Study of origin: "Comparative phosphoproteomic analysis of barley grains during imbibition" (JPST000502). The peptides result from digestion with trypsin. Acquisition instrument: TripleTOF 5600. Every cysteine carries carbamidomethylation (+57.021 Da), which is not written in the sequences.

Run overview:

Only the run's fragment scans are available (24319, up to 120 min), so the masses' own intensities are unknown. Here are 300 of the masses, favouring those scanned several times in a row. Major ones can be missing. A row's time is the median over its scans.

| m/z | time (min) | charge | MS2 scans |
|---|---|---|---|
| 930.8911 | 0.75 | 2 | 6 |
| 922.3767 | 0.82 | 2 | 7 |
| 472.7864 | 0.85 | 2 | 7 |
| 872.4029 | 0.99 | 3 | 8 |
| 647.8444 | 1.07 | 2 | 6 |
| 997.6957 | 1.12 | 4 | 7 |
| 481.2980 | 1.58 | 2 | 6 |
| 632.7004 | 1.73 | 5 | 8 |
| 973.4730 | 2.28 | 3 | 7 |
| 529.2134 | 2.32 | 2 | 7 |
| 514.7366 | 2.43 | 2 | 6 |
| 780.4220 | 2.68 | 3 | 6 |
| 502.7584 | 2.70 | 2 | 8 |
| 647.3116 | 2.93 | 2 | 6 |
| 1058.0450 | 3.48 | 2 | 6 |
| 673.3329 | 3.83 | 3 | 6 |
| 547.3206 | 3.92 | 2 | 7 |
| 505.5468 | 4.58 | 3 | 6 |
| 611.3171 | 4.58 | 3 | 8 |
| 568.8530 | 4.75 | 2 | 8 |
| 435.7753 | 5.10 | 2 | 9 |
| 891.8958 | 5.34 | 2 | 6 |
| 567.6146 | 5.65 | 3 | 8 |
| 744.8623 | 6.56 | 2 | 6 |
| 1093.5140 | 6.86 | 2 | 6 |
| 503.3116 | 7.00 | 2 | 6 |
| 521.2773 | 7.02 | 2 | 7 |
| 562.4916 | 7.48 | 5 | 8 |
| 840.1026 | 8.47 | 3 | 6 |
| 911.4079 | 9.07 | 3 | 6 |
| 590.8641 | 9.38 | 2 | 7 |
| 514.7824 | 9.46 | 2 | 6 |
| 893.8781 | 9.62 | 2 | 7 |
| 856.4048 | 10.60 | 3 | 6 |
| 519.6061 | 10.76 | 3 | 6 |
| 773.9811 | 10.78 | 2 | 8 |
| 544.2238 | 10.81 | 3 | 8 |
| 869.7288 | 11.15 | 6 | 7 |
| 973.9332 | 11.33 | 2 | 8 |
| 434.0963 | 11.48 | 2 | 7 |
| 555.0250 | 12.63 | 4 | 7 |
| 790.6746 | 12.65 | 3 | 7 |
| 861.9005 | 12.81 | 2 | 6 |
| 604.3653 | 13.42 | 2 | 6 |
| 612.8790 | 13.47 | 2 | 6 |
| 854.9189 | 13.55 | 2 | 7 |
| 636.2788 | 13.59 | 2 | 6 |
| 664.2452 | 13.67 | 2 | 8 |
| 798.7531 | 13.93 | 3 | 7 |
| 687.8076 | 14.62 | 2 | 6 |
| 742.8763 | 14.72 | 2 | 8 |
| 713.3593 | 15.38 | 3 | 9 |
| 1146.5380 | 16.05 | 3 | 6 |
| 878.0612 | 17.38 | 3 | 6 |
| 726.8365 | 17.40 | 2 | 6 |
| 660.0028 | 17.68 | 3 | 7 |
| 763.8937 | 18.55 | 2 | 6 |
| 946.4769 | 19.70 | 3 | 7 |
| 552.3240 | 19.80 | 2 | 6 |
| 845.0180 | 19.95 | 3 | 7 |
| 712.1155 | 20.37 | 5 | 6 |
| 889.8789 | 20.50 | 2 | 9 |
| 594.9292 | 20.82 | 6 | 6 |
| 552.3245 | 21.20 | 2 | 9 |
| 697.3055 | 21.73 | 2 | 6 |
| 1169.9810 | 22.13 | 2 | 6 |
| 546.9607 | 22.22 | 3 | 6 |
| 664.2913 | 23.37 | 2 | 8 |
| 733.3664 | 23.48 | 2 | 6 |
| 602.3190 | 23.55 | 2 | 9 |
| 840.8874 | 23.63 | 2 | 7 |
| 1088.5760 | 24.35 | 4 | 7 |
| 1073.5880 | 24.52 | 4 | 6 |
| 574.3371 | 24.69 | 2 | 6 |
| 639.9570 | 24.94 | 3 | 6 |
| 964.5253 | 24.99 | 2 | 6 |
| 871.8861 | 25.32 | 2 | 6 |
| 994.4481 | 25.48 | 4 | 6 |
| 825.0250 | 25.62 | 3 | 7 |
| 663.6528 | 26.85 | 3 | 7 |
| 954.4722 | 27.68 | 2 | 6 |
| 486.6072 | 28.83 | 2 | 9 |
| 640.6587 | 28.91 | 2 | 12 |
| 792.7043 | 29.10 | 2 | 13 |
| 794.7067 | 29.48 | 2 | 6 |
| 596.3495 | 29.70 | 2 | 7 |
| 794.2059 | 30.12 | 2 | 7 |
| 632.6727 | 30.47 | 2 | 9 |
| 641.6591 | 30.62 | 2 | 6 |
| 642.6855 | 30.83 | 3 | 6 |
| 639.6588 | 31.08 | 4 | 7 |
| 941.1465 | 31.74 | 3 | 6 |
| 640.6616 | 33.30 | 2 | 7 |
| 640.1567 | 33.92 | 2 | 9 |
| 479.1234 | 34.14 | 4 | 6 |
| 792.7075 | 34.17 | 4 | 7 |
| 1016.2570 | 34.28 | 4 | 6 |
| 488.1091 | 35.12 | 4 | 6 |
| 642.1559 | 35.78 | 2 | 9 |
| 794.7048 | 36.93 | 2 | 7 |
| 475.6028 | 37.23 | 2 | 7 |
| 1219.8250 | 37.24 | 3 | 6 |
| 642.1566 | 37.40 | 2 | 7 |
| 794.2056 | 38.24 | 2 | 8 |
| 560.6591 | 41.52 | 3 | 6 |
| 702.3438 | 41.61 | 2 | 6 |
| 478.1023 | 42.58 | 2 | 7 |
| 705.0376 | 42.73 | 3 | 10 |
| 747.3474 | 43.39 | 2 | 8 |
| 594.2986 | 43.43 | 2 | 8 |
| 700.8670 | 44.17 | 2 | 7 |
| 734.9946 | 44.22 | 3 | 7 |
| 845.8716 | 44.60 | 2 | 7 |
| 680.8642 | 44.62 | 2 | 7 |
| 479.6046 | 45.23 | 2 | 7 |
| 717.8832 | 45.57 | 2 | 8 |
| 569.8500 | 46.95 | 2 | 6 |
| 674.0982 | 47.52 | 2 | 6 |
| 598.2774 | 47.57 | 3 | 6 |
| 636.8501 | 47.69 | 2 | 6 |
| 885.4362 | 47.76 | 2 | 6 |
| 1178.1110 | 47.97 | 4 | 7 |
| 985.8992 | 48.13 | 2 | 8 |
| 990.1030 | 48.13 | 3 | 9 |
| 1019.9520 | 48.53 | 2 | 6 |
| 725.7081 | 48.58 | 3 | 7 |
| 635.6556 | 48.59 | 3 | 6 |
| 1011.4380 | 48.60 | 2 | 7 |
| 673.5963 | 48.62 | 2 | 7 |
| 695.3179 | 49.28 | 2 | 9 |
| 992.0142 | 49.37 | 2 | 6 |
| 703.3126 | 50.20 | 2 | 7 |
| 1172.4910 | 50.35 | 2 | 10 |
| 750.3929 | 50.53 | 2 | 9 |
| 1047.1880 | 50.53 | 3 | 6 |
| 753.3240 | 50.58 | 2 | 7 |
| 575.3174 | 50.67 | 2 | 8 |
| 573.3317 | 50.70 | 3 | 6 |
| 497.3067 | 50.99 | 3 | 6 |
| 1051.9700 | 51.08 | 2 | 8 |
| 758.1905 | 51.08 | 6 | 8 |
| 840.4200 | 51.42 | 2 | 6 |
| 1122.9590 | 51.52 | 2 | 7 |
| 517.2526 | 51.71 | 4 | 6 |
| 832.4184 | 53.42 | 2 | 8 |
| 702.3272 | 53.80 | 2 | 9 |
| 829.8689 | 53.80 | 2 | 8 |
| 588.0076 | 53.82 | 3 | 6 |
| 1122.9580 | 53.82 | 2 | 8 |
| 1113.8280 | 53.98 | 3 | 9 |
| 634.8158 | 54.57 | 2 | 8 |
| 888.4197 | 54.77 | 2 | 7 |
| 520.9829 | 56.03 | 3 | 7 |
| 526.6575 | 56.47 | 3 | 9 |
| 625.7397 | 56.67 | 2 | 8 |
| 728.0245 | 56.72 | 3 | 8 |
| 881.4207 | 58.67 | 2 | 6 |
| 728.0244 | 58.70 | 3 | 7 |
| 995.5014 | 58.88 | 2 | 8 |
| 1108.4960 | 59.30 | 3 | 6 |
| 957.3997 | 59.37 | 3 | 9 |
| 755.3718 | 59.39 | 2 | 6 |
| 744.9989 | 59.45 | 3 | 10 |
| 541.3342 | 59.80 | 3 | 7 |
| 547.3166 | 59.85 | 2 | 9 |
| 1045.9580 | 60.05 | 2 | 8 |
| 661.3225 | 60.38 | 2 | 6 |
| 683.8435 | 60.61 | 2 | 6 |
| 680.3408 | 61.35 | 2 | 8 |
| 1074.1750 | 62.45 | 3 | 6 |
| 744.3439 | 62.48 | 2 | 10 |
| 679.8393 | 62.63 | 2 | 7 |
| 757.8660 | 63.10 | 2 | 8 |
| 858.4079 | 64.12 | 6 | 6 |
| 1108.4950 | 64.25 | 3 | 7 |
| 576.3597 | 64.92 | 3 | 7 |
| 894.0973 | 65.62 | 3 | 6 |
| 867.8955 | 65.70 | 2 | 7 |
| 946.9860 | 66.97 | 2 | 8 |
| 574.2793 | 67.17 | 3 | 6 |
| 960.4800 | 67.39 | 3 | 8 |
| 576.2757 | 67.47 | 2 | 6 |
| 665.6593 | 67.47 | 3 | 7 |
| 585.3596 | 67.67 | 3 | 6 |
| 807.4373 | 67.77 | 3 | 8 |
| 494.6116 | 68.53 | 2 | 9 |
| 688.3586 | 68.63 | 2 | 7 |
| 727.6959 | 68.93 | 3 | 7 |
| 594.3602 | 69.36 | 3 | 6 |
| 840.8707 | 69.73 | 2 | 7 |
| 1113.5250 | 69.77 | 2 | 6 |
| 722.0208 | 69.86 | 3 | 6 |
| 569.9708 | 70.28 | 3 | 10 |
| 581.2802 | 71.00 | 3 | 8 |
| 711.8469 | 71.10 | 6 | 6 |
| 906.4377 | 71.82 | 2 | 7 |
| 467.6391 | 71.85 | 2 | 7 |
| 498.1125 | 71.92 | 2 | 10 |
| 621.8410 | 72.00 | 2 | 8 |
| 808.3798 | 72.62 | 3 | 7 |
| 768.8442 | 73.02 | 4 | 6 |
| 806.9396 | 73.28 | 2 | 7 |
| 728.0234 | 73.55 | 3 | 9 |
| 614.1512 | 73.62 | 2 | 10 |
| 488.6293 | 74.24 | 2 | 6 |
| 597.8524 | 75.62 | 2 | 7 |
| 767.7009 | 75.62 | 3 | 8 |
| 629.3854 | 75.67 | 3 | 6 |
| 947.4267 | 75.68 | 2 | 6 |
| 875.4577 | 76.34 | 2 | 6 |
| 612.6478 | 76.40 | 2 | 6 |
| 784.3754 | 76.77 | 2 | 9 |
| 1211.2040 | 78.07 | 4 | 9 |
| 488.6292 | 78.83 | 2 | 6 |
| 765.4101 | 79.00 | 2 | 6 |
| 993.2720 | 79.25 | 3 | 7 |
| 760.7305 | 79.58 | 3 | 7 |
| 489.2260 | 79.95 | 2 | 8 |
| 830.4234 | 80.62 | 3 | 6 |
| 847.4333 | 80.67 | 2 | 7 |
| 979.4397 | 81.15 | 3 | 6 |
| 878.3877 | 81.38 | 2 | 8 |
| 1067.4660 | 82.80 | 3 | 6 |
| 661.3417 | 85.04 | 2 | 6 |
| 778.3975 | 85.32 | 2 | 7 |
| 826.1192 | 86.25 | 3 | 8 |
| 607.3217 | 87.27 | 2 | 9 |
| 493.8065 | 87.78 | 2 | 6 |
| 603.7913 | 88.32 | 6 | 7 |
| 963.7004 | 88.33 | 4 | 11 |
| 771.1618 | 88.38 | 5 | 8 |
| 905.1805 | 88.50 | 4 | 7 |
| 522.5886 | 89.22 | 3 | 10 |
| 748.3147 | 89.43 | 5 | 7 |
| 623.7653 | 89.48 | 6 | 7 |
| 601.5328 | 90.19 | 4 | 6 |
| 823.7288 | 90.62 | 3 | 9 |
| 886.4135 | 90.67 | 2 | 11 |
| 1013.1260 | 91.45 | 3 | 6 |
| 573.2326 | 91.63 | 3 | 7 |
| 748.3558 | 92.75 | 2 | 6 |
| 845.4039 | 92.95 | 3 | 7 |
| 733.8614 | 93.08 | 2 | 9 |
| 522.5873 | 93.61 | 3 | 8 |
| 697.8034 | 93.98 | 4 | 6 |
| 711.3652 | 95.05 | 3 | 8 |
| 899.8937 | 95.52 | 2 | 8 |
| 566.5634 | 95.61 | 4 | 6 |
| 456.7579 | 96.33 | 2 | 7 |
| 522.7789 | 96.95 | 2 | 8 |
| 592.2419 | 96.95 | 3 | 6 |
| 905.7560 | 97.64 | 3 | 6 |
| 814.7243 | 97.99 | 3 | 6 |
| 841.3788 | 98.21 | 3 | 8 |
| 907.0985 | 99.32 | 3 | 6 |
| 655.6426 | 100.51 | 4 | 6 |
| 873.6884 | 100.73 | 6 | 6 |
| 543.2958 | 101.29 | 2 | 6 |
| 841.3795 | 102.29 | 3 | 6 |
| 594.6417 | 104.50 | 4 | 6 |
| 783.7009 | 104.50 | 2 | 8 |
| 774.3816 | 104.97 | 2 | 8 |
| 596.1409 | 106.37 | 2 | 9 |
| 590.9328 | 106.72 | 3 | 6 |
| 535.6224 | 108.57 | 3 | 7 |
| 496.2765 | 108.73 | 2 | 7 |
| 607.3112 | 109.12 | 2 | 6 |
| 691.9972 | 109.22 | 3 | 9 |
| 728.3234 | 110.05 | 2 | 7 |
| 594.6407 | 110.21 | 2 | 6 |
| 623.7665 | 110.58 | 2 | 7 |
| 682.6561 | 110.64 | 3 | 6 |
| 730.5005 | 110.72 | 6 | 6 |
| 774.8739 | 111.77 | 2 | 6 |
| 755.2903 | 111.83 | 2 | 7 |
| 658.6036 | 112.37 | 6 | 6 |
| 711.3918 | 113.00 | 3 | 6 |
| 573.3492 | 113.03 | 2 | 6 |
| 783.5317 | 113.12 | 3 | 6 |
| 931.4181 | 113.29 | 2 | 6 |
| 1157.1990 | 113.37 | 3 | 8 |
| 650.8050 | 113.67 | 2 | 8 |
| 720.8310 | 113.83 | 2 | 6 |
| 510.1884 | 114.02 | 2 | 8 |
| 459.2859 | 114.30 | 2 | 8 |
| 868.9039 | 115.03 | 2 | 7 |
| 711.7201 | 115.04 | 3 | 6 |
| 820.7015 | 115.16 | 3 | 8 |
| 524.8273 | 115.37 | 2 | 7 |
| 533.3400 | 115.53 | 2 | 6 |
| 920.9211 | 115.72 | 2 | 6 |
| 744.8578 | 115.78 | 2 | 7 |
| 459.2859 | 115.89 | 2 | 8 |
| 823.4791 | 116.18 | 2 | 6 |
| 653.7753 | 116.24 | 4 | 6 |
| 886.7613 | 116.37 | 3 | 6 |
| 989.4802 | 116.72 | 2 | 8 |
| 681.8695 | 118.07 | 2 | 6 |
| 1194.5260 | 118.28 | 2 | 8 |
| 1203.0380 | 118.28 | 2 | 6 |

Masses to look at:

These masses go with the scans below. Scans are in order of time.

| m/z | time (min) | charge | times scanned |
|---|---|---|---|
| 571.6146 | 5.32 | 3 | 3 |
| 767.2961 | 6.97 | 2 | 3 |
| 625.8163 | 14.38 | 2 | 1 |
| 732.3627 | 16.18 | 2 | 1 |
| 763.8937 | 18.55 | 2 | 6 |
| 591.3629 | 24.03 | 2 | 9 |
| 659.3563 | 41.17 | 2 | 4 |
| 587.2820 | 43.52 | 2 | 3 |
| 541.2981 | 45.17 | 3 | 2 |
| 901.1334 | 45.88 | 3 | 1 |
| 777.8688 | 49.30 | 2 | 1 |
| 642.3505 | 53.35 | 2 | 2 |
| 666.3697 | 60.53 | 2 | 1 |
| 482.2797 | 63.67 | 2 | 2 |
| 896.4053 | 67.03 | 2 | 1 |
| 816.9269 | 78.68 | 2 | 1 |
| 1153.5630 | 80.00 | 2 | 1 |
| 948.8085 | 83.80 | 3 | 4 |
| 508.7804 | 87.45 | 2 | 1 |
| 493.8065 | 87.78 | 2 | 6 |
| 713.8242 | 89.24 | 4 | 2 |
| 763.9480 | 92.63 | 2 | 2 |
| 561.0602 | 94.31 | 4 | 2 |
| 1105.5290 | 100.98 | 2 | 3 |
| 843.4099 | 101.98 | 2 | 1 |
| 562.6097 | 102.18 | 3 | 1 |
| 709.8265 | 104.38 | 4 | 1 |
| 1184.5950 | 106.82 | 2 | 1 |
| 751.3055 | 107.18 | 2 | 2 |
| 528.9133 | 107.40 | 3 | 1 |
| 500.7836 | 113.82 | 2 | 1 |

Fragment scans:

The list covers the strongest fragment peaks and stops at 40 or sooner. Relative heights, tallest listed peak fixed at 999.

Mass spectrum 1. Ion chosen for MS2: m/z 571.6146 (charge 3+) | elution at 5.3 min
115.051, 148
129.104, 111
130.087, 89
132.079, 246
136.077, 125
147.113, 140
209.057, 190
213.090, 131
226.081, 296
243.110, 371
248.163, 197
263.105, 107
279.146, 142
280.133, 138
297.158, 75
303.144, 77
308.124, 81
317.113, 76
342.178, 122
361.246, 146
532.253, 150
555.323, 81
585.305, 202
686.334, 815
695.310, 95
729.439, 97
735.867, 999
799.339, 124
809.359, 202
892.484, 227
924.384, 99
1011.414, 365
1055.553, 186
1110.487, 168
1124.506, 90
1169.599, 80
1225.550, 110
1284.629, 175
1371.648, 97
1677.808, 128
Peptide call: no reliable match

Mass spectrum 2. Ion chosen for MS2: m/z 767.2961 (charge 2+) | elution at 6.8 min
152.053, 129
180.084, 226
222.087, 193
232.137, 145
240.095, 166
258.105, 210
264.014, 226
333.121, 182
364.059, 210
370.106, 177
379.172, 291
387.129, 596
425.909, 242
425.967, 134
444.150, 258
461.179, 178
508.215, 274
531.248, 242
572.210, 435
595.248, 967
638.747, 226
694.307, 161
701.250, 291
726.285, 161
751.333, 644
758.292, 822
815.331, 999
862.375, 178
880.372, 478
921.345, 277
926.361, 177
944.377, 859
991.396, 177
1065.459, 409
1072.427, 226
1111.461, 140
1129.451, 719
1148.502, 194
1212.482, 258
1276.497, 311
Peptide call: EQM[Oxidation]GQEGYSEM[Oxidation]GR (confidence 90%)
What each peak is:
m/z 815.331: y7
m/z 595.248: y5
m/z 944.377: y8
m/z 758.292: precursor-H2O(2+)
m/z 1129.451: y10
m/z 751.333: y7-CH4SO
m/z 387.129: b3-H2O
m/z 880.372: y8-CH4SO
m/z 572.210: b5-H2O
m/z 1065.459: y10-CH4SO
m/z 1276.497: y11
m/z 379.172: y3
m/z 701.250: b6-H2O
m/z 921.345: b8-H2O
m/z 508.215: y4
m/z 444.150: b4-H2O
m/z 1212.482: y11-CH4SO
m/z 531.248: y5-CH4SO
m/z 638.747: y11(2+)
m/z 1072.427: y9
m/z 258.105: b2
m/z 333.121: internal QM[Oxidation]G
m/z 461.179: internal QM[Oxidation]GQ
m/z 926.361: y8-H2O
m/z 240.095: b2-H2O
m/z 694.307: y6-CH4SO
m/z 232.137: y2

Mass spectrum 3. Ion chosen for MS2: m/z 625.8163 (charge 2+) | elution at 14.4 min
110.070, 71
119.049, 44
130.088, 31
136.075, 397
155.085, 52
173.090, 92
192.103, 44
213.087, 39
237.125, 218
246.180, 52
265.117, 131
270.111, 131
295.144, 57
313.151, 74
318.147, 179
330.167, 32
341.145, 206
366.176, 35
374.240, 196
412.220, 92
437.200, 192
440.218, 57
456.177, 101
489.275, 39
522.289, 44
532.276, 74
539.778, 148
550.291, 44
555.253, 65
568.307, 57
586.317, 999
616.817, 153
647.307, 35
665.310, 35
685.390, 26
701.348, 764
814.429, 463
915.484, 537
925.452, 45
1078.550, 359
Peptide call: ATYTLDPDGAVK (confidence 99%)
What each peak is:
m/z 586.317: y6
m/z 701.348: y7
m/z 915.484: y9
m/z 814.429: y8
m/z 136.075: immonium Y
m/z 1078.550: y10
m/z 237.125: internal TY-CO
m/z 341.145: internal PDGA
m/z 374.240: y4
m/z 437.200: b4
m/z 318.147: b3-H2O
m/z 616.817: precursor-H2O(2+)
m/z 539.778: y10(2+)
m/z 270.111: internal PDG
m/z 265.117: internal TY
m/z 173.090: b2
m/z 532.276: b5-H2O
m/z 440.218: internal PDGAV
m/z 568.307: y6-H2O
m/z 246.180: y2
m/z 522.289: a5
m/z 550.291: b5
m/z 213.087: internal DP
m/z 489.275: y5
m/z 665.310: b6
m/z 647.307: b6-H2O
m/z 330.167: internal TLD
m/z 130.088: y1-NH3

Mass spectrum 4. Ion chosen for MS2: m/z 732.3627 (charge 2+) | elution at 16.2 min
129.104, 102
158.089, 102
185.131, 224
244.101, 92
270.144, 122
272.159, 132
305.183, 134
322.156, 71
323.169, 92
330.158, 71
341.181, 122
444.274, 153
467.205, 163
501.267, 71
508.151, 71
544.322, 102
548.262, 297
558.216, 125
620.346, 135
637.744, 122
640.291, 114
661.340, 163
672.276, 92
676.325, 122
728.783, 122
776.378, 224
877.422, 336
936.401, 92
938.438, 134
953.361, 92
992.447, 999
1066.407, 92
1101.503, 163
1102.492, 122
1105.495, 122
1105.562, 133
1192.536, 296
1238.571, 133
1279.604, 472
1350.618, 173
Peptide call: LASSIDTDINEASK (confidence 99%)
What each peak is:
m/z 992.447: y9
m/z 1279.604: y12
m/z 877.422: y8
m/z 548.262: y5
m/z 776.378: y7
m/z 185.131: b2
m/z 1350.618: y13
m/z 661.340: y6
m/z 305.183: y3
m/z 272.159: b3
m/z 341.181: b4-H2O

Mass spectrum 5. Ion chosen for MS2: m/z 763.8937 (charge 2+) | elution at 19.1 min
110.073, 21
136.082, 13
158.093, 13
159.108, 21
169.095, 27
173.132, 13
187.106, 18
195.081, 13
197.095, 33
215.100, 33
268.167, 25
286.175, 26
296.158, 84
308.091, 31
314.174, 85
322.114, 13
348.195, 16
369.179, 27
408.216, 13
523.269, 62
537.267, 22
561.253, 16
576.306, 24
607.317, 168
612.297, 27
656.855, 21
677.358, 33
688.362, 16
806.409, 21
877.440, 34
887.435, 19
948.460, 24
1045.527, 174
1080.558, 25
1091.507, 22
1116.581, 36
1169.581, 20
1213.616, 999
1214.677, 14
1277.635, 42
Peptide call: [Acetyl]-ATVPAPAAETAASTAR (confidence 99%)
What each peak is:
m/z 1213.616: y13
m/z 1045.527: y11
m/z 607.317: y13(2+)
m/z 314.174: b3
m/z 296.158: b3-H2O
m/z 523.269: y11(2+)
m/z 1116.581: y12
m/z 877.440: y9
m/z 197.095: b2-H2O
m/z 215.100: b2
m/z 677.358: y7
m/z 369.179: internal PAAE
m/z 286.175: a3
m/z 268.167: internal VPA
m/z 948.460: y10
m/z 576.306: y6
m/z 537.267: internal PAPAAE
m/z 656.855: y14(2+)
m/z 806.409: y8
m/z 187.106: a2
m/z 158.093: y1-NH3

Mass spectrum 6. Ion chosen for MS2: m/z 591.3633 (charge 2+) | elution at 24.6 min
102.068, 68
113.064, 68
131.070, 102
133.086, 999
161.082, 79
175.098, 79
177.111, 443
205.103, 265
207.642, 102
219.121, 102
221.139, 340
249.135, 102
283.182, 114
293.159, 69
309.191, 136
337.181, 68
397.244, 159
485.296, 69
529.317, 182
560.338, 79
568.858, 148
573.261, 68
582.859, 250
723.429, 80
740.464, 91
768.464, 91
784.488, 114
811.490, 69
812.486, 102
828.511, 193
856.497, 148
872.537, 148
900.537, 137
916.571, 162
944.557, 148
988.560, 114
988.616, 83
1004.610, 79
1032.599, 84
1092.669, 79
Peptide call: TLRARAAAVPR (confidence 55%)
What each peak is:
m/z 582.859: precursor-NH3(2+)
m/z 397.244: b8-H2O(2+)
m/z 740.464: b7
m/z 723.429: b7-NH3
m/z 811.490: b8

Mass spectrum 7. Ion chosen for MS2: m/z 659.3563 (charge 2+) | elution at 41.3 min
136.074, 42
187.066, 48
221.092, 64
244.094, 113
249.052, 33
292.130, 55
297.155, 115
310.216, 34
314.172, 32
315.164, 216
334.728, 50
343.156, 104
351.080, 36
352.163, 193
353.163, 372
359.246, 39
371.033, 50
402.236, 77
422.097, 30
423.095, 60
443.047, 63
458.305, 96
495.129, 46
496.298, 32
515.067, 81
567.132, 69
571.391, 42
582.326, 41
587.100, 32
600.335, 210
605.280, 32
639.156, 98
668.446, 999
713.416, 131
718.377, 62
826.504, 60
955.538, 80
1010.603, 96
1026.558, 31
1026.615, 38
Peptide call: YGAAELLPTPSAK (confidence 99%)
What each peak is:
m/z 600.335: y6
m/z 713.416: y7
m/z 955.538: y9
m/z 402.236: y4
m/z 221.092: b2
m/z 718.377: b7
m/z 826.504: y8
m/z 292.130: b3
m/z 136.074: immonium Y
m/z 582.326: y6-H2O
m/z 314.172: internal AEL

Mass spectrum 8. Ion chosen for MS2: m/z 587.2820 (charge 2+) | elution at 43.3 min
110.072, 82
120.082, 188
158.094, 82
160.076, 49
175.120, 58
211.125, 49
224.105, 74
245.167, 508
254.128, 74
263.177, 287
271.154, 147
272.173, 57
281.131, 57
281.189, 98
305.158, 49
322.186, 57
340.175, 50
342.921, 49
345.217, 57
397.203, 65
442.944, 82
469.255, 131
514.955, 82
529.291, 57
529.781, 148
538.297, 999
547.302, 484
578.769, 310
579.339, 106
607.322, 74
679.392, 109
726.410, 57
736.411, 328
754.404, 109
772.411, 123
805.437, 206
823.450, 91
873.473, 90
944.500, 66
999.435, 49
Peptide call: NRS[Phospho]GPLFFR (confidence 99%)
What each peak is:
m/z 538.297: precursor-H3PO4(2+)
m/z 736.411: y6
m/z 578.769: precursor-NH3(2+)
m/z 805.437: y7-H3PO4
m/z 120.082: immonium F
m/z 271.154: b2
m/z 469.255: y3
m/z 754.404: b7-H3PO4
m/z 679.392: y5
m/z 158.094: y1-NH3
m/z 254.128: b2-NH3
m/z 607.322: b6-H3PO4
m/z 175.120: y1
m/z 322.186: y2
m/z 340.175: b3-H3PO4
m/z 305.158: y2-NH3
m/z 999.435: b8

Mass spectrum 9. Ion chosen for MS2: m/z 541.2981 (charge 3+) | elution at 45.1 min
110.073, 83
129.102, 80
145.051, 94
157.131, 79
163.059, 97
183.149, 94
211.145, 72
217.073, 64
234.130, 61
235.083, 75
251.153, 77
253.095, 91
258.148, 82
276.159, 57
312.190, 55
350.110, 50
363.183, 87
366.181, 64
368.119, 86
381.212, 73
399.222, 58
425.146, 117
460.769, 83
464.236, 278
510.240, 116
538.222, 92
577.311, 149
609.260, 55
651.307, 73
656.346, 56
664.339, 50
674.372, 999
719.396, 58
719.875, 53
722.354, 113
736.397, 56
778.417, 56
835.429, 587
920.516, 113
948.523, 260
Peptide call: ALILHDDGIPITSEK (confidence 99%)
What each peak is:
m/z 674.372: y6
m/z 835.429: b8
m/z 464.236: y4
m/z 948.523: b9
m/z 577.311: y5
m/z 920.516: a9
m/z 183.149: internal IP-CO
m/z 253.095: internal HD
m/z 363.183: y3
m/z 368.119: internal HDD
m/z 110.073: immonium H
m/z 258.148: y2-H2O
m/z 129.102: y1-H2O
m/z 157.131: a2
m/z 251.153: internal LH
m/z 211.145: internal IP
m/z 366.181: internal LHD
m/z 399.222: internal PITS
m/z 719.396: y13(2+)
m/z 276.159: y2
m/z 778.417: b7
m/z 312.190: internal PIT

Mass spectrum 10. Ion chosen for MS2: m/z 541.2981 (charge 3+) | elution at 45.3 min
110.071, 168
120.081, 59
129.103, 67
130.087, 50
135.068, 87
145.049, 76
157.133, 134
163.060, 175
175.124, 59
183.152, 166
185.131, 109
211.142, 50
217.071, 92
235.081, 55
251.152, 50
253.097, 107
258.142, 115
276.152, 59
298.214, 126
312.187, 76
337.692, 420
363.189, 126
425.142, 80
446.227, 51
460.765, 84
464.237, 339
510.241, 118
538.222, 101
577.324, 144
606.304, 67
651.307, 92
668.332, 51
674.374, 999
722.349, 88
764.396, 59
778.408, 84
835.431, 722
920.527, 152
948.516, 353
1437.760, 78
The same precursor as scan 9 and at about the same time. Shared peaks include scan 9's b7, b8, b9, y2, y3, y4, y5 and y6.
Peptide call: ALILHDDGIPITSEK (confidence 99%)
What each peak is:
m/z 674.374: y6
m/z 835.431: b8
m/z 337.692: y6(2+)
m/z 948.516: b9
m/z 464.237: y4
m/z 110.071: immonium H
m/z 920.527: a9
m/z 577.324: y5
m/z 157.133: a2
m/z 298.214: b3
m/z 363.189: y3
m/z 258.142: y2-H2O
m/z 185.131: b2
m/z 778.408: b7
m/z 425.142: internal HDDG
m/z 1437.760: y13
m/z 606.304: y11(2+)
m/z 129.103: y1-H2O
m/z 276.152: y2
m/z 446.227: y4-H2O
m/z 130.087: y1-NH3
m/z 251.152: internal LH

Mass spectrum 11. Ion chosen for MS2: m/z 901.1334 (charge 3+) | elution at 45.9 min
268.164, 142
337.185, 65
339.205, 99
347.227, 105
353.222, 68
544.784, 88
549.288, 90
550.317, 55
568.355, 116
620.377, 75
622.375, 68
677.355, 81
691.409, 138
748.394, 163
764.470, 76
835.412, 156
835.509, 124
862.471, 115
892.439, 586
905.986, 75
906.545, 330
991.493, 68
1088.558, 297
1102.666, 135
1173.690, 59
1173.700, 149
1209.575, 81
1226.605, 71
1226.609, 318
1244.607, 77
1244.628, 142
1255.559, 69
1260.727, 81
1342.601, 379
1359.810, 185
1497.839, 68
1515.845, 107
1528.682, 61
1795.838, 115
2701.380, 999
Peptide call: SKPIAAPVAAPVASVSS[Phospho]PVGSAQSDSLK (confidence 98%)
What each peak is:
m/z 2701.380: precursor
m/z 892.439: y9
m/z 1342.601: y13
m/z 906.545: b10
m/z 1088.558: y11
m/z 1359.810: b15
m/z 748.394: y7
m/z 835.412: y8
m/z 1173.700: b13
m/z 268.164: internal APV
m/z 1102.666: b12
m/z 835.509: b9
m/z 568.355: b6
m/z 1795.838: y18
m/z 1515.845: b17-H3PO4
m/z 347.227: y3
m/z 339.205: internal AAPV
m/z 549.288: y5
m/z 544.784: y11(2+)
m/z 677.355: y6
m/z 1260.727: b14
m/z 1244.607: y13-H3PO4
m/z 764.470: b8
m/z 1255.559: y12
m/z 353.222: internal PIAA
m/z 991.493: y10
m/z 1528.682: y15

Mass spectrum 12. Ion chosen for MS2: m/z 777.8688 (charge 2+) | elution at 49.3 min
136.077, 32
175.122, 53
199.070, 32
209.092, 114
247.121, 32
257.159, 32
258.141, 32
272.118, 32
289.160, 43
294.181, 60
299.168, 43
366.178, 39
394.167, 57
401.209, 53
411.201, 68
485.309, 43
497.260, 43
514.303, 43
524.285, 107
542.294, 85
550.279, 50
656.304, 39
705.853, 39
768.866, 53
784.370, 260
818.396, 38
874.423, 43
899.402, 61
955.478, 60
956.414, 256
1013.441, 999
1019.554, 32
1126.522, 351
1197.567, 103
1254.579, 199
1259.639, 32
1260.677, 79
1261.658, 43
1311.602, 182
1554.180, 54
Peptide call: GSVGGALGGDYANFGGR (confidence 99%)
What each peak is:
m/z 1013.441: y10
m/z 1126.522: y11
m/z 784.370: y7
m/z 956.414: y9
m/z 1254.579: y13
m/z 1311.602: y14
m/z 524.285: b7-H2O
m/z 1197.567: y12
m/z 542.294: b7
m/z 411.201: b6-H2O
m/z 899.402: y8
m/z 768.866: precursor-H2O(2+)
m/z 175.122: y1
m/z 550.279: y5
m/z 289.160: y3
m/z 299.168: internal GGAL
m/z 656.304: y14(2+)
m/z 705.853: y15(2+)
m/z 136.077: immonium Y

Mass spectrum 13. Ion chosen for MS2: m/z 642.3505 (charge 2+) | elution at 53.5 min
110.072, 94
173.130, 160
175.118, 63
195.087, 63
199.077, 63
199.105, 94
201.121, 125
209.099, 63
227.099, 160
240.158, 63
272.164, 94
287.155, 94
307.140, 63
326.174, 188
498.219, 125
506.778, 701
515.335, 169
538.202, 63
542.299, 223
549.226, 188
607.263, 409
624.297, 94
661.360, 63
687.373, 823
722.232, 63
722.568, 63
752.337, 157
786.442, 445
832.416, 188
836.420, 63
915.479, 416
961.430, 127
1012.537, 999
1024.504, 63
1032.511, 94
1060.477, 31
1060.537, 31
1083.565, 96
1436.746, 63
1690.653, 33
Peptide call: SLAPEVGDVLQR (confidence 99%)
What each peak is:
m/z 1012.537: y9
m/z 687.373: y6
m/z 506.778: y9(2+)
m/z 786.442: y7
m/z 915.479: y8
m/z 542.299: y10(2+)
m/z 515.335: y4
m/z 173.130: a2
m/z 227.099: internal PE
m/z 201.121: b2
m/z 498.219: internal PEVGD
m/z 1083.565: y10
m/z 199.105: internal PE-CO
m/z 272.164: b3
m/z 175.118: y1

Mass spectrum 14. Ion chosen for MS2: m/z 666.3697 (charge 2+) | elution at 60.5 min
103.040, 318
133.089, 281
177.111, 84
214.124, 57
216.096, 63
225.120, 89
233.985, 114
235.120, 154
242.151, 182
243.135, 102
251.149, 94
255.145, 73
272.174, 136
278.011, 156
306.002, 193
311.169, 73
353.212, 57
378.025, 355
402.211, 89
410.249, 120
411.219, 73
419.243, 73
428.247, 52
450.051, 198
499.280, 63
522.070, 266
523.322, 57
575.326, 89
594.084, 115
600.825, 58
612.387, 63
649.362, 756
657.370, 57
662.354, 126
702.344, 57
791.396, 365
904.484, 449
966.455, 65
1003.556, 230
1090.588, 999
Peptide call: IQSVIESGVFPR (confidence 99%)
What each peak is:
m/z 1090.588: y10
m/z 904.484: y8
m/z 791.396: y7
m/z 1003.556: y9
m/z 242.151: b2
m/z 272.174: y2
m/z 662.354: y6
m/z 243.135: internal IE
m/z 225.120: b2-NH3
m/z 402.211: y3-NH3
m/z 575.326: y5
m/z 311.169: b3-H2O
m/z 411.219: b4-NH3
m/z 255.145: y2-NH3
m/z 419.243: y3
m/z 216.096: internal QS
m/z 600.825: y11-H2O(2+)
m/z 523.322: b5-H2O
m/z 657.370: precursor-H2O(2+)
m/z 428.247: b4

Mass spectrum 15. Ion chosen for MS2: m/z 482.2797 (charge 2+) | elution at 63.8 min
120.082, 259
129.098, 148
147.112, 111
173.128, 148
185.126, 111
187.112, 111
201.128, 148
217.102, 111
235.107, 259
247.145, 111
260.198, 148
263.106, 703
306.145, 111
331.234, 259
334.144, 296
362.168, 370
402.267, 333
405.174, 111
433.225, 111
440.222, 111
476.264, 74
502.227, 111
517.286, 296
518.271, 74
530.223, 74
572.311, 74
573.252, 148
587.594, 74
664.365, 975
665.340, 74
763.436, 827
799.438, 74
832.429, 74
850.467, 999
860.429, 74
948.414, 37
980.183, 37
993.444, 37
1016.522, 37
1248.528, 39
Peptide call: LSVFDAALK (confidence 99%)
What each peak is:
m/z 850.467: y8
m/z 664.365: y6
m/z 763.436: y7
m/z 402.267: y4
m/z 120.082: immonium F
m/z 331.234: y3
m/z 173.128: a2
m/z 260.198: y2
m/z 147.112: y1
m/z 247.145: internal VF
m/z 405.174: internal FDAA
m/z 799.438: b8-H2O

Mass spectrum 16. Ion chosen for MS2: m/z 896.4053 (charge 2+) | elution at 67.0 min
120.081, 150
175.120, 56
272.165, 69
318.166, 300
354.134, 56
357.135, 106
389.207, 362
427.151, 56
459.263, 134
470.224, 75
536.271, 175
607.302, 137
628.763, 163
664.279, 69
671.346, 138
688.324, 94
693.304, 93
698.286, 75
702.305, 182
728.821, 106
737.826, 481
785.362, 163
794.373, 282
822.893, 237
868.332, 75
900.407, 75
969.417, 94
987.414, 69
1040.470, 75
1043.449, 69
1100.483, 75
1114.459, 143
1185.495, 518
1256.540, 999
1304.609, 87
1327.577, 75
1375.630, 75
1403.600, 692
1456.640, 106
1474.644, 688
Peptide call: TDTGLSDTHDAAAFALGE (confidence 90%)
What each peak is:
m/z 1256.540: b13
m/z 1403.600: b14
m/z 1474.644: b15
m/z 1185.495: b12
m/z 737.826: b15(2+)
m/z 389.207: y4
m/z 318.166: y3
m/z 794.373: b16(2+)
m/z 822.893: b17(2+)
m/z 702.305: b14(2+)
m/z 536.271: y5
m/z 628.763: b13(2+)
m/z 785.362: b16-H2O(2+)
m/z 120.081: immonium F
m/z 1114.459: b11
m/z 607.302: y6
m/z 728.821: b15-H2O(2+)
m/z 357.135: b4-H2O
m/z 1456.640: b15-H2O
m/z 693.304: b14-H2O(2+)
m/z 470.224: b5-H2O

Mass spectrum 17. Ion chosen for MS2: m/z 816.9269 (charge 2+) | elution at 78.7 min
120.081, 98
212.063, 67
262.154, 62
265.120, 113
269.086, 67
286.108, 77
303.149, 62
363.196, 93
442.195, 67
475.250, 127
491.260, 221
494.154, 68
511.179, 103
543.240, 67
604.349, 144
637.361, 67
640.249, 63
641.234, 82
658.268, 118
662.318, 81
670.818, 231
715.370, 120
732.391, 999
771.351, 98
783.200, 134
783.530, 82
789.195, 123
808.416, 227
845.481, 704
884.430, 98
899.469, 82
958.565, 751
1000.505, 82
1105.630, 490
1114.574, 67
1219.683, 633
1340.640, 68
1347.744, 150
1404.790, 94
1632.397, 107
Peptide call: NNGQNFLIQLQTSR (confidence 99%)
What each peak is:
m/z 732.391: y6
m/z 958.565: y8
m/z 845.481: y7
m/z 1219.683: y10
m/z 1105.630: y9
m/z 808.416: precursor-NH3(2+)
m/z 491.260: y4
m/z 1347.744: y11
m/z 604.349: y5
m/z 715.370: y6-NH3
m/z 658.268: b6-NH3
m/z 511.179: b5-NH3
m/z 120.081: immonium F
m/z 771.351: b7-NH3
m/z 884.430: b8-NH3
m/z 363.196: y3
m/z 212.063: b2-NH3
m/z 269.086: b3-NH3
m/z 262.154: y2

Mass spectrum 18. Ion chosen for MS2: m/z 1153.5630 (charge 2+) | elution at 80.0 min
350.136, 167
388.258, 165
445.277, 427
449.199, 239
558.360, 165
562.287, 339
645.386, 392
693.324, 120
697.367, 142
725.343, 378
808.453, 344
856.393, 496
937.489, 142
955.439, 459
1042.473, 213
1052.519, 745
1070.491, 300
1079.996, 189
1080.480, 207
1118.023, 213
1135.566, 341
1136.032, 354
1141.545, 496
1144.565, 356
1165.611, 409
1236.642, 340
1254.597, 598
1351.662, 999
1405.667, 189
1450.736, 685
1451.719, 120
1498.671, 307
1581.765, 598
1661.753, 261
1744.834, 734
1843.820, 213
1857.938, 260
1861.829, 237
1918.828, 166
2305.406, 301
Peptide call: GYEVLYMVDAIDEYSIGQLK (confidence 99%)
What each peak is:
m/z 1351.662: y12
m/z 1052.519: y9
m/z 1744.834: y15
m/z 1450.736: y13
m/z 1254.597: b11
m/z 1581.765: y14
m/z 1141.545: b10
m/z 856.393: b7
m/z 445.277: y4
m/z 1165.611: y10
m/z 645.386: y6
m/z 725.343: b6
m/z 1144.565: precursor-H2O(2+)
m/z 808.453: y7
m/z 1236.642: y11
m/z 562.287: b5
m/z 1498.671: b13
m/z 1070.491: b9
m/z 1661.753: b14
m/z 1857.938: y16
m/z 449.199: b4
m/z 1861.829: b16
m/z 1843.820: b16-H2O
m/z 350.136: b3
m/z 388.258: y3
m/z 558.360: y5
m/z 937.489: y8

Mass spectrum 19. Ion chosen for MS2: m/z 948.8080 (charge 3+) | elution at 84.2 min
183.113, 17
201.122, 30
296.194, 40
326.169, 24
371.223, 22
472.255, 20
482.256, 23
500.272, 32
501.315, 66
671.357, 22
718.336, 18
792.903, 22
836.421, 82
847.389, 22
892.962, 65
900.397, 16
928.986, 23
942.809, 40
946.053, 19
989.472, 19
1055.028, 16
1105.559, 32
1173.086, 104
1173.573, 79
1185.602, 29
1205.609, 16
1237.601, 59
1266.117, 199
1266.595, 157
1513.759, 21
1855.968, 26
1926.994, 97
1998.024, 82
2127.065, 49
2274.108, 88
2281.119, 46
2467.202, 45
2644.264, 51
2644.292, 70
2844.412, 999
Peptide call: VTIGEAM[Oxidation]EAAALSAGDRPLEETDAAAIR (confidence 99%)
What each peak is:
m/z 2844.412: precursor
m/z 1266.117: y25(2+)
m/z 1173.086: y23(2+)
m/z 1926.994: y19
m/z 2274.108: y22
m/z 836.421: y16(2+)
m/z 1998.024: y20
m/z 1173.573: b12
m/z 2644.292: y26
m/z 501.315: y5
m/z 892.962: y17(2+)
m/z 1237.601: y24(2+)
m/z 2127.065: y21
m/z 2467.202: y25-CH4SO
m/z 296.194: b3-H2O
m/z 942.809: precursor-H2O(3+)
m/z 500.272: b5
m/z 201.122: b2
m/z 1185.602: y11
m/z 1855.968: y18
m/z 482.256: b5-H2O
m/z 847.389: b8
m/z 371.223: b4
m/z 671.357: y12(2+)
m/z 792.903: y15(2+)
m/z 1513.759: y14
m/z 989.472: b10
m/z 718.336: b7
m/z 183.113: b2-H2O
m/z 1055.028: y21-H2O(2+)

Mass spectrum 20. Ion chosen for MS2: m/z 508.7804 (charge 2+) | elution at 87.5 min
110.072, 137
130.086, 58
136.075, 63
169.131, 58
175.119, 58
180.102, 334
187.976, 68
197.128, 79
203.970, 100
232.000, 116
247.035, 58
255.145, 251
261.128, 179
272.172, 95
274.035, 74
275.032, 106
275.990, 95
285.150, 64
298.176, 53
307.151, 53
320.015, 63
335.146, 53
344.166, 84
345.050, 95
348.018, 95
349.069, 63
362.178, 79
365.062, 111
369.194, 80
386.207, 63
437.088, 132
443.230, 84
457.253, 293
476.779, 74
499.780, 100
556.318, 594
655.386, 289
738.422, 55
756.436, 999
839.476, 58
Peptide call: LM[Oxidation]TVVANPR (confidence 99%)
What each peak is:
m/z 756.436: y7
m/z 556.318: y5
m/z 457.253: y4
m/z 655.386: y6
m/z 255.145: y2-NH3
m/z 261.128: b2
m/z 499.780: precursor-H2O(2+)
m/z 272.172: y2
m/z 344.166: b3-H2O
m/z 443.230: b4-H2O
m/z 369.194: y3-NH3
m/z 197.128: b2-CH4SO
m/z 362.178: b3
m/z 476.779: precursor-CH4SO(2+)
m/z 386.207: y3
m/z 175.119: y1
m/z 839.476: y8-CH4SO
m/z 738.422: y7-H2O
m/z 298.176: b3-CH4SO

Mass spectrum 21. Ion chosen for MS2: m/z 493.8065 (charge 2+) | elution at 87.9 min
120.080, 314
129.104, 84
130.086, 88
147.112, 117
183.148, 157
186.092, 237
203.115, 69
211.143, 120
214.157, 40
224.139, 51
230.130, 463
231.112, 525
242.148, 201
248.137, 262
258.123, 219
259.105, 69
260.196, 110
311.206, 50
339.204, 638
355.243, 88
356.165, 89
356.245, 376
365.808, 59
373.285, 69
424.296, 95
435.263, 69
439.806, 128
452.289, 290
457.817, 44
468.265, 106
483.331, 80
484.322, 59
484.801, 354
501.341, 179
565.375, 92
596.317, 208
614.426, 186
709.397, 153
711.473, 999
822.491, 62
Peptide call: QFPLQLIK (confidence 99%)
What each peak is:
m/z 711.473: y6
m/z 339.204: internal PLQ
m/z 356.245: y6(2+)
m/z 484.801: precursor-H2O(2+)
m/z 120.080: immonium F
m/z 452.289: internal PLQL
m/z 248.137: a2
m/z 258.123: b2-H2O
m/z 596.317: b5-H2O
m/z 614.426: y5
m/z 501.341: y4
m/z 183.148: internal PL-CO
m/z 709.397: b6-H2O
m/z 211.143: internal PL
m/z 147.112: y1
m/z 260.196: y2
m/z 468.265: b4-H2O
m/z 565.375: internal PLQLI
m/z 356.165: b3-NH3
m/z 130.086: y1-NH3
m/z 129.104: y1-H2O
m/z 483.331: y4-H2O
m/z 259.105: b2-NH3
m/z 373.285: y3
m/z 822.491: b7-H2O
m/z 484.322: y4-NH3

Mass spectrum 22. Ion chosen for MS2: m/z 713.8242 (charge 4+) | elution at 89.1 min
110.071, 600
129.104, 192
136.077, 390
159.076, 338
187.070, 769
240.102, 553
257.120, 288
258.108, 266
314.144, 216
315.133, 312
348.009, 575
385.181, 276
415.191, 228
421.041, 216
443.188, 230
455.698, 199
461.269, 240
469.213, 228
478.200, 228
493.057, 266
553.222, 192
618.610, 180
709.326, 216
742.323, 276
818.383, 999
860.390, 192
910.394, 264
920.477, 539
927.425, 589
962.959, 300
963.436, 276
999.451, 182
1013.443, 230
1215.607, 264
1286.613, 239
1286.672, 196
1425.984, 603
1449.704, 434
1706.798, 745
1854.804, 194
Peptide call: DAAGQQQQTAM[Oxidation]AGEYAGTHGTEATGEKK (confidence 90%)
What each peak is:
m/z 818.383: y16(2+)
m/z 187.070: b2
m/z 1706.798: y17
m/z 110.071: immonium H
m/z 927.425: y18(2+)
m/z 240.102: b3-H2O
m/z 920.477: y9
m/z 1449.704: y14
m/z 136.077: immonium Y
m/z 159.076: a2
m/z 315.133: b4
m/z 385.181: internal QQQ
m/z 258.108: b3
m/z 1215.607: y12
m/z 910.394: b9-H2O
m/z 461.269: y4
m/z 1286.613: y13
m/z 443.188: b5
m/z 1013.443: y20(2+)
m/z 415.191: a5
m/z 314.144: internal GQQ
m/z 709.326: precursor-H2O(4+)
m/z 129.104: y1-H2O
m/z 999.451: b10
m/z 618.610: y18(3+)

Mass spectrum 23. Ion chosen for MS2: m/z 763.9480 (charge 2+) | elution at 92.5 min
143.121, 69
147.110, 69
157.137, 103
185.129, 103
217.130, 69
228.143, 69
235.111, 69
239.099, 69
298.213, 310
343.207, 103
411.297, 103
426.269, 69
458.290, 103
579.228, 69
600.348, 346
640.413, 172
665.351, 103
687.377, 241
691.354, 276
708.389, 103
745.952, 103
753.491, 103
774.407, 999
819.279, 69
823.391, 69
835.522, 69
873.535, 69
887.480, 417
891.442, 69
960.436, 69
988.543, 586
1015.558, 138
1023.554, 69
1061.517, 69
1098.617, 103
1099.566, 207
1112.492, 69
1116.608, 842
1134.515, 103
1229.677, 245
Peptide call: ALLLQTLSSPVASAR (confidence 99%)
What each peak is:
m/z 774.407: y8
m/z 1116.608: y11
m/z 988.543: y10
m/z 887.480: y9
m/z 600.348: y6
m/z 298.213: b3
m/z 1229.677: y12
m/z 687.377: y7
m/z 1099.566: y11-NH3
m/z 640.413: b6
m/z 185.129: b2
m/z 411.297: b4
m/z 753.491: b7
m/z 228.143: y2-H2O

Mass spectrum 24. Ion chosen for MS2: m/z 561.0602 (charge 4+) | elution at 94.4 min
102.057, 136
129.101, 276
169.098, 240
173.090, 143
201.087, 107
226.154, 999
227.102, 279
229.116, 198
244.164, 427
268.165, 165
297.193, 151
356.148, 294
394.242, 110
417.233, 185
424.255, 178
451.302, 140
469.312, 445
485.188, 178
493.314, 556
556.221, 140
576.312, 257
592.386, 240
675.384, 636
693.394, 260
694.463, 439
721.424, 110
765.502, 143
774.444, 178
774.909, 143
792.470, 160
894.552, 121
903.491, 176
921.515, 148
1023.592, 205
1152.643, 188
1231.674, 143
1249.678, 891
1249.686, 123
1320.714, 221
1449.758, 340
Peptide call: EAPKPAVVEAPEEEAPKPKPK (confidence 99%)
What each peak is:
m/z 226.154: y2-H2O
m/z 1249.678: y11
m/z 675.384: b7-H2O
m/z 493.314: internal PKPAV
m/z 469.312: y4
m/z 694.463: y6
m/z 244.164: y2
m/z 1449.758: y13
m/z 356.148: internal PEE
m/z 227.102: internal PE
m/z 129.101: y1-H2O
m/z 693.394: b7
m/z 576.312: b6-H2O
m/z 169.098: internal AP
m/z 592.386: internal PKPAVV
m/z 1320.714: y12
m/z 1023.592: y9
m/z 1152.643: y10
m/z 417.233: y11(3+)
m/z 485.188: internal PEEE
m/z 774.444: b8-H2O
m/z 903.491: b9-H2O
m/z 268.165: internal PAV
m/z 792.470: b8
m/z 297.193: internal APK
m/z 921.515: b9
m/z 765.502: y7
m/z 173.090: a2
m/z 774.909: y14(2+)
m/z 1231.674: y11-H2O
m/z 451.302: y4-H2O
m/z 102.057: a1
m/z 894.552: y8
m/z 201.087: b2

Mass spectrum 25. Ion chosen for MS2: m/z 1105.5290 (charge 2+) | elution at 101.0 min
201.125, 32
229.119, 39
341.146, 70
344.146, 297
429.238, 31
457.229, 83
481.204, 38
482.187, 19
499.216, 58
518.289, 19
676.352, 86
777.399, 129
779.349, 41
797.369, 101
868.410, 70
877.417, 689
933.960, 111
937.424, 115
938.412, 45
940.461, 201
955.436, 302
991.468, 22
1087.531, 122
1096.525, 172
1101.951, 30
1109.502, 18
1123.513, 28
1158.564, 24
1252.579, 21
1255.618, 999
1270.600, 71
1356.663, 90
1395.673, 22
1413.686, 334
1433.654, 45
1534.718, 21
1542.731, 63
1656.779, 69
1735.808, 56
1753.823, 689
Peptide call: DLDLPNEGTPAFYTGTEELK (confidence 99%)
What each peak is:
m/z 1255.618: y11
m/z 877.417: y16(2+)
m/z 1753.823: y16
m/z 1413.686: y13
m/z 955.436: b9
m/z 344.146: b3
m/z 940.461: y8
m/z 1096.525: precursor-H2O(2+)
m/z 777.399: y7
m/z 1087.531: y9
m/z 937.424: b9-H2O
m/z 933.960: y17(2+)
m/z 797.369: b7
m/z 1356.663: y12
m/z 676.352: y6
m/z 457.229: b4
m/z 1270.600: b12
m/z 868.410: y16-H2O(2+)
m/z 341.146: internal PNE
m/z 1656.779: y15
m/z 1542.731: y14
m/z 499.216: internal PNEGT
m/z 1735.808: y16-H2O
m/z 1433.654: b13
m/z 938.412: b9-NH3
m/z 779.349: b7-H2O
m/z 229.119: b2
m/z 201.125: a2
m/z 1123.513: b11
m/z 1158.564: y10
m/z 1395.673: y13-H2O
m/z 991.468: y18(2+)
m/z 1534.718: b14
m/z 1252.579: b12-H2O
m/z 518.289: y4

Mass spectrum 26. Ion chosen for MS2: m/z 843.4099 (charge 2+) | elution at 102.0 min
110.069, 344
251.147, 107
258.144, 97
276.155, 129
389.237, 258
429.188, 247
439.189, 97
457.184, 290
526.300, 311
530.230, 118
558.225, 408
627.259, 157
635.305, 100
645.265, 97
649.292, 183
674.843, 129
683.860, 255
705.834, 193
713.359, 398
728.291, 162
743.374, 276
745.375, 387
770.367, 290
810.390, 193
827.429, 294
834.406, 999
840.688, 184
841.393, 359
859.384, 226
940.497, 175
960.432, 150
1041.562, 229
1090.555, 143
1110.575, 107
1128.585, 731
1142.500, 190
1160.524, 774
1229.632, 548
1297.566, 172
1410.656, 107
Peptide call: FGDHTSTITAEHIEK (confidence 99%)
What each peak is:
m/z 834.406: precursor-H2O(2+)
m/z 1160.524: b11
m/z 1128.585: y10
m/z 1229.632: y11
m/z 558.225: b5
m/z 841.393: b8-H2O
m/z 110.069: immonium H
m/z 526.300: y4
m/z 827.429: y7
m/z 770.367: b14(2+)
m/z 457.184: b4
m/z 389.237: y3
m/z 683.860: y12(2+)
m/z 429.188: a4
m/z 1041.562: y9
m/z 859.384: b8
m/z 705.834: b13(2+)
m/z 810.390: y7-NH3
m/z 1142.500: b11-H2O
m/z 649.292: b12(2+)
m/z 940.497: y8
m/z 1297.566: b12
m/z 728.291: b7-H2O
m/z 627.259: b6-H2O
m/z 960.432: b9
m/z 276.155: y2
m/z 674.843: y12-H2O(2+)
m/z 530.230: a5
m/z 1110.575: y10-H2O
m/z 1410.656: b13
m/z 258.144: y2-H2O
m/z 439.189: internal TAEH
m/z 645.265: b6

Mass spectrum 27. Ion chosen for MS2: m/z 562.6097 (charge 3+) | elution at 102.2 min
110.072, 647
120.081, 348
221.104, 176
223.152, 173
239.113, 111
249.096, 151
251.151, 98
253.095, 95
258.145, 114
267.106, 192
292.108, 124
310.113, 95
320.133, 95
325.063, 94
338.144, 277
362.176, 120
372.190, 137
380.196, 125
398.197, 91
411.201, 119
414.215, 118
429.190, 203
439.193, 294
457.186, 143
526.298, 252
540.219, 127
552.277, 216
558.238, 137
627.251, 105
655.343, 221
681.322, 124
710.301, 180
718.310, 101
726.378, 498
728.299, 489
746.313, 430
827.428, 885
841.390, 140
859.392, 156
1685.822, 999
The same neutral mass as scan 26, in a different charge state and at about the same time. The peaks in common include scan 26's b4, b5, b8, y4 and y7.
Peptide call: FGDHTSTITAEHIEK (confidence 99%)
What each peak is:
m/z 1685.822: precursor
m/z 827.428: y7
m/z 110.072: immonium H
m/z 726.378: y6
m/z 728.299: b7-H2O
m/z 746.313: b7
m/z 120.081: immonium F
m/z 439.193: internal TAEH
m/z 338.144: internal AEH
m/z 526.298: y4
m/z 655.343: y5
m/z 429.190: a4
m/z 221.104: internal HT-H2O
m/z 859.392: b8
m/z 457.186: b4
m/z 841.390: b8-H2O
m/z 558.238: b5
m/z 540.219: b5-H2O
m/z 380.196: internal EHI
m/z 414.215: y7(2+)
m/z 258.145: y2-H2O
m/z 239.113: internal HT
m/z 627.251: b6-H2O
m/z 251.151: internal HI
m/z 310.113: internal GDH
m/z 253.095: internal DH
m/z 320.133: internal AEH-H2O

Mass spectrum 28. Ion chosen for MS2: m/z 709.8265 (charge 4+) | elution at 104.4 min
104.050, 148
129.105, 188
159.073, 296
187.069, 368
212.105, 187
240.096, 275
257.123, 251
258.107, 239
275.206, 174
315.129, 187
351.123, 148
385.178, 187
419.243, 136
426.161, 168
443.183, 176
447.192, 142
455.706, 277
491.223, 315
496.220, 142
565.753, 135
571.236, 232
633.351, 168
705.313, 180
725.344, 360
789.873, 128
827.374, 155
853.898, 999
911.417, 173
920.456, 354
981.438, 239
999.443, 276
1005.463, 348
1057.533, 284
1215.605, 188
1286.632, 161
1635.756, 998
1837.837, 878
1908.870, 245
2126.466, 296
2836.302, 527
Relative to scan 22, this peptide measures about 15.99 Da lighter. Recurring here: scan 22's b2, b3, b4, b5, b10, y9, y12 and y13. Moved by the same mass, divided by the ion's charge: that scan's y20(2+) to 1005.463.
Peptide call: DAAGQQQQTAMAGEYAGTHGTEATGEKK (confidence 99%)
What each peak is:
m/z 853.898: y17(2+)
m/z 1635.756: y16
m/z 1837.837: y18
m/z 187.069: b2
m/z 725.344: y14(2+)
m/z 920.456: y9
m/z 1005.463: y20(2+)
m/z 1057.533: y10
m/z 999.443: b10
m/z 240.096: b3-H2O
m/z 257.123: internal QQ
m/z 1908.870: y19
m/z 981.438: b10-H2O
m/z 258.107: b3
m/z 571.236: b6
m/z 1215.605: y12
m/z 315.129: b4
m/z 705.313: precursor-H2O(4+)
m/z 443.183: b5
m/z 275.206: y2
m/z 633.351: y6
m/z 426.161: b5-NH3
m/z 1286.632: y13
m/z 827.374: b8
m/z 104.050: immonium M
m/z 789.873: y15(2+)

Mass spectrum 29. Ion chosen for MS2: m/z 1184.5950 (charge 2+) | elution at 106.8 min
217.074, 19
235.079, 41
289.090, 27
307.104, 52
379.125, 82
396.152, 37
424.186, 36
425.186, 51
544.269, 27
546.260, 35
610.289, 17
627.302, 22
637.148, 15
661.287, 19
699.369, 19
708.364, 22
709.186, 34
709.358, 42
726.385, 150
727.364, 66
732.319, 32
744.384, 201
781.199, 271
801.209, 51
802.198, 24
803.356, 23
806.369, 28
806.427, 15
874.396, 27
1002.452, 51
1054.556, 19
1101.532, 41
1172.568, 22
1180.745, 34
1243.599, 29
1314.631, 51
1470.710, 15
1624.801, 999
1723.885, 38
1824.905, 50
Peptide call: ATGSNLTVPGGVAAAVQAAADQNER (confidence 99%)
What each peak is:
m/z 1624.801: y17
m/z 744.384: b8
m/z 726.385: b8-H2O
m/z 727.364: b8-NH3
m/z 1314.631: y13
m/z 1002.452: y9
m/z 1824.905: y19
m/z 1101.532: y10
m/z 1723.885: y18
m/z 546.260: y4
m/z 732.319: y6
m/z 1243.599: y12
m/z 874.396: y8
m/z 544.269: b6
m/z 803.356: y7
m/z 627.302: b7-H2O
m/z 1172.568: y11
m/z 1054.556: b12
m/z 661.287: y5
m/z 1470.710: y15

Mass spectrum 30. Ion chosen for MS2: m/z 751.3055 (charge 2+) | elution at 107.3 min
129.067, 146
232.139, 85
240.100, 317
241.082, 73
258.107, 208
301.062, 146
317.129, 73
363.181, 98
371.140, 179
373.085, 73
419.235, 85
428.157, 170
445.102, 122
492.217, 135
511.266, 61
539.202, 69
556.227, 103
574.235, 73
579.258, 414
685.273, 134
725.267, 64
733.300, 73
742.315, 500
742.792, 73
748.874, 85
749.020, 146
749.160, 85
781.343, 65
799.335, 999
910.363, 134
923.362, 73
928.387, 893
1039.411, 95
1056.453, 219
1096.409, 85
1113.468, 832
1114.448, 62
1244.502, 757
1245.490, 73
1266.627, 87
Relative to scan 2, this peptide measures about 31.98 Da lighter. Recurring here: that scan's b2 and y2. Moved by the same mass: that scan's y11 to 1244.502.
Peptide call: EQMGQEGYSEMGR (confidence 99%)
What each peak is:
m/z 799.335: y7
m/z 928.387: y8
m/z 1113.468: y10
m/z 1244.502: y11
m/z 742.315: y6
m/z 579.258: y5
m/z 240.100: b2-H2O
m/z 1056.453: y9
m/z 258.107: b2
m/z 371.140: b3-H2O
m/z 428.157: b4-H2O
m/z 492.217: y4
m/z 685.273: b6-H2O
m/z 910.363: y8-H2O
m/z 556.227: b5-H2O
m/z 363.181: y3
m/z 1039.411: y9-NH3
m/z 232.139: y2
m/z 241.082: b2-NH3
m/z 317.129: internal QMG
m/z 574.235: b5
m/z 742.792: precursor-NH3(2+)
m/z 923.362: b8
m/z 781.343: y7-H2O

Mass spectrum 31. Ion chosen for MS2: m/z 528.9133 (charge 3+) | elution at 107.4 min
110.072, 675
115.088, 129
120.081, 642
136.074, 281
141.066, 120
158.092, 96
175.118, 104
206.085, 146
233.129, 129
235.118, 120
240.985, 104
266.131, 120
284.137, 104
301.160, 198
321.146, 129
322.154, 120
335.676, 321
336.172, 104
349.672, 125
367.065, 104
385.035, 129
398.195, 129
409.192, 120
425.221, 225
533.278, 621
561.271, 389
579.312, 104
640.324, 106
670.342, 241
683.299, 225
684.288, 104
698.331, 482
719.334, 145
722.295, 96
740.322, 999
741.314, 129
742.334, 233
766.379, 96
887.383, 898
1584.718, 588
Peptide call: SGRPYHFGEESYR (confidence 99%)
What each peak is:
m/z 740.322: y6
m/z 887.383: y7
m/z 110.072: immonium H
m/z 120.081: immonium F
m/z 533.278: a5
m/z 1584.718: precursor
m/z 698.331: b6
m/z 561.271: b5
m/z 136.074: immonium Y
m/z 670.342: a6
m/z 425.221: y3
m/z 683.299: y5
m/z 301.160: b3
m/z 349.672: b6(2+)
m/z 175.118: y1
m/z 284.137: b3-NH3
m/z 158.092: y1-NH3

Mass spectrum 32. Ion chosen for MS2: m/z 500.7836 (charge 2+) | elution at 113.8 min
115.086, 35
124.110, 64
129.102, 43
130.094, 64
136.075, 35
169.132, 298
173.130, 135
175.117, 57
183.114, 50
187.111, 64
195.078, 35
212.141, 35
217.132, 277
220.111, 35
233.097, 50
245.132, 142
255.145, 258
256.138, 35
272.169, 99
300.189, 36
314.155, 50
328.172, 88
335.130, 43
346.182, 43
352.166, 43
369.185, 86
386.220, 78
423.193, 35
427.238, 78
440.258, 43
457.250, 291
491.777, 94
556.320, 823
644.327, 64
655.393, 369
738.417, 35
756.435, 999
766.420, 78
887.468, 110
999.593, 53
Compared with scan 20, this peptide measures about 15.99 Da lighter. Shared peaks include scan 20's y1, y2, y4, y5, y6 and y7. Shifted by that mass: scan 20's b2 to 245.132, b3 to 346.182.
Peptide call: LMTVVANPR (confidence 99%)
What each peak is:
m/z 756.435: y7
m/z 556.320: y5
m/z 655.393: y6
m/z 457.250: y4
m/z 255.145: y2-NH3
m/z 245.132: b2
m/z 887.468: y8
m/z 272.169: y2
m/z 491.777: precursor-H2O(2+)
m/z 328.172: b3-H2O
m/z 369.185: y3-NH3
m/z 427.238: b4-H2O
m/z 386.220: y3
m/z 175.117: y1
m/z 233.097: internal MT
m/z 346.182: b3
m/z 300.189: internal TVV
m/z 738.417: y7-H2O

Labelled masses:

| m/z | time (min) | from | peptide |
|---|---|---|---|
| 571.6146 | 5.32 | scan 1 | no label |
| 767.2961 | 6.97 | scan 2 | EQM[Oxidation]GQEGYSEM[Oxidation]GR |
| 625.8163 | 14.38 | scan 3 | ATYTLDPDGAVK |
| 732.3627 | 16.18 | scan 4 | LASSIDTDINEASK |
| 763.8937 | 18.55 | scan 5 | [Acetyl]-ATVPAPAAETAASTAR |
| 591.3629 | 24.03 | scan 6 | TLRARAAAVPR (uncertain) |
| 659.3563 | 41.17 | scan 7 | YGAAELLPTPSAK |
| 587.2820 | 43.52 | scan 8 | NRS[Phospho]GPLFFR |
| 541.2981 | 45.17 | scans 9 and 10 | ALILHDDGIPITSEK |
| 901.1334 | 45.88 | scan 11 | SKPIAAPVAAPVASVSS[Phospho]PVGSAQSDSLK |
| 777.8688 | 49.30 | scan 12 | GSVGGALGGDYANFGGR |
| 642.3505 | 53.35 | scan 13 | SLAPEVGDVLQR |
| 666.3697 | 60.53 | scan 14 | IQSVIESGVFPR |
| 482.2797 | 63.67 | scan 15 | LSVFDAALK |
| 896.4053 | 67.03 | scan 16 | TDTGLSDTHDAAAFALGE |
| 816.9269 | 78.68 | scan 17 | NNGQNFLIQLQTSR |
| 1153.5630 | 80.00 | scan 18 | GYEVLYMVDAIDEYSIGQLK |
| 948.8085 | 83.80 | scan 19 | VTIGEAM[Oxidation]EAAALSAGDRPLEETDAAAIR |
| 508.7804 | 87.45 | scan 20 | LM[Oxidation]TVVANPR |
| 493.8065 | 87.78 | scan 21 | QFPLQLIK |
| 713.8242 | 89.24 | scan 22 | DAAGQQQQTAM[Oxidation]AGEYAGTHGTEATGEKK |
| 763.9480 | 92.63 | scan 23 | ALLLQTLSSPVASAR |
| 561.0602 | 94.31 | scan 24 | EAPKPAVVEAPEEEAPKPKPK |
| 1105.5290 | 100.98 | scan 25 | DLDLPNEGTPAFYTGTEELK |
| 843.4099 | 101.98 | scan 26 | FGDHTSTITAEHIEK |
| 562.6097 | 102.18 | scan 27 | FGDHTSTITAEHIEK |
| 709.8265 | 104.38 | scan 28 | DAAGQQQQTAMAGEYAGTHGTEATGEKK |
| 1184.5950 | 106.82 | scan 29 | ATGSNLTVPGGVAAAVQAAADQNER |
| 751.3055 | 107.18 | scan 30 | EQMGQEGYSEMGR |
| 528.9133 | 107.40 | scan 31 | SGRPYHFGEESYR |
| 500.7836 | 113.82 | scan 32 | LMTVVANPR |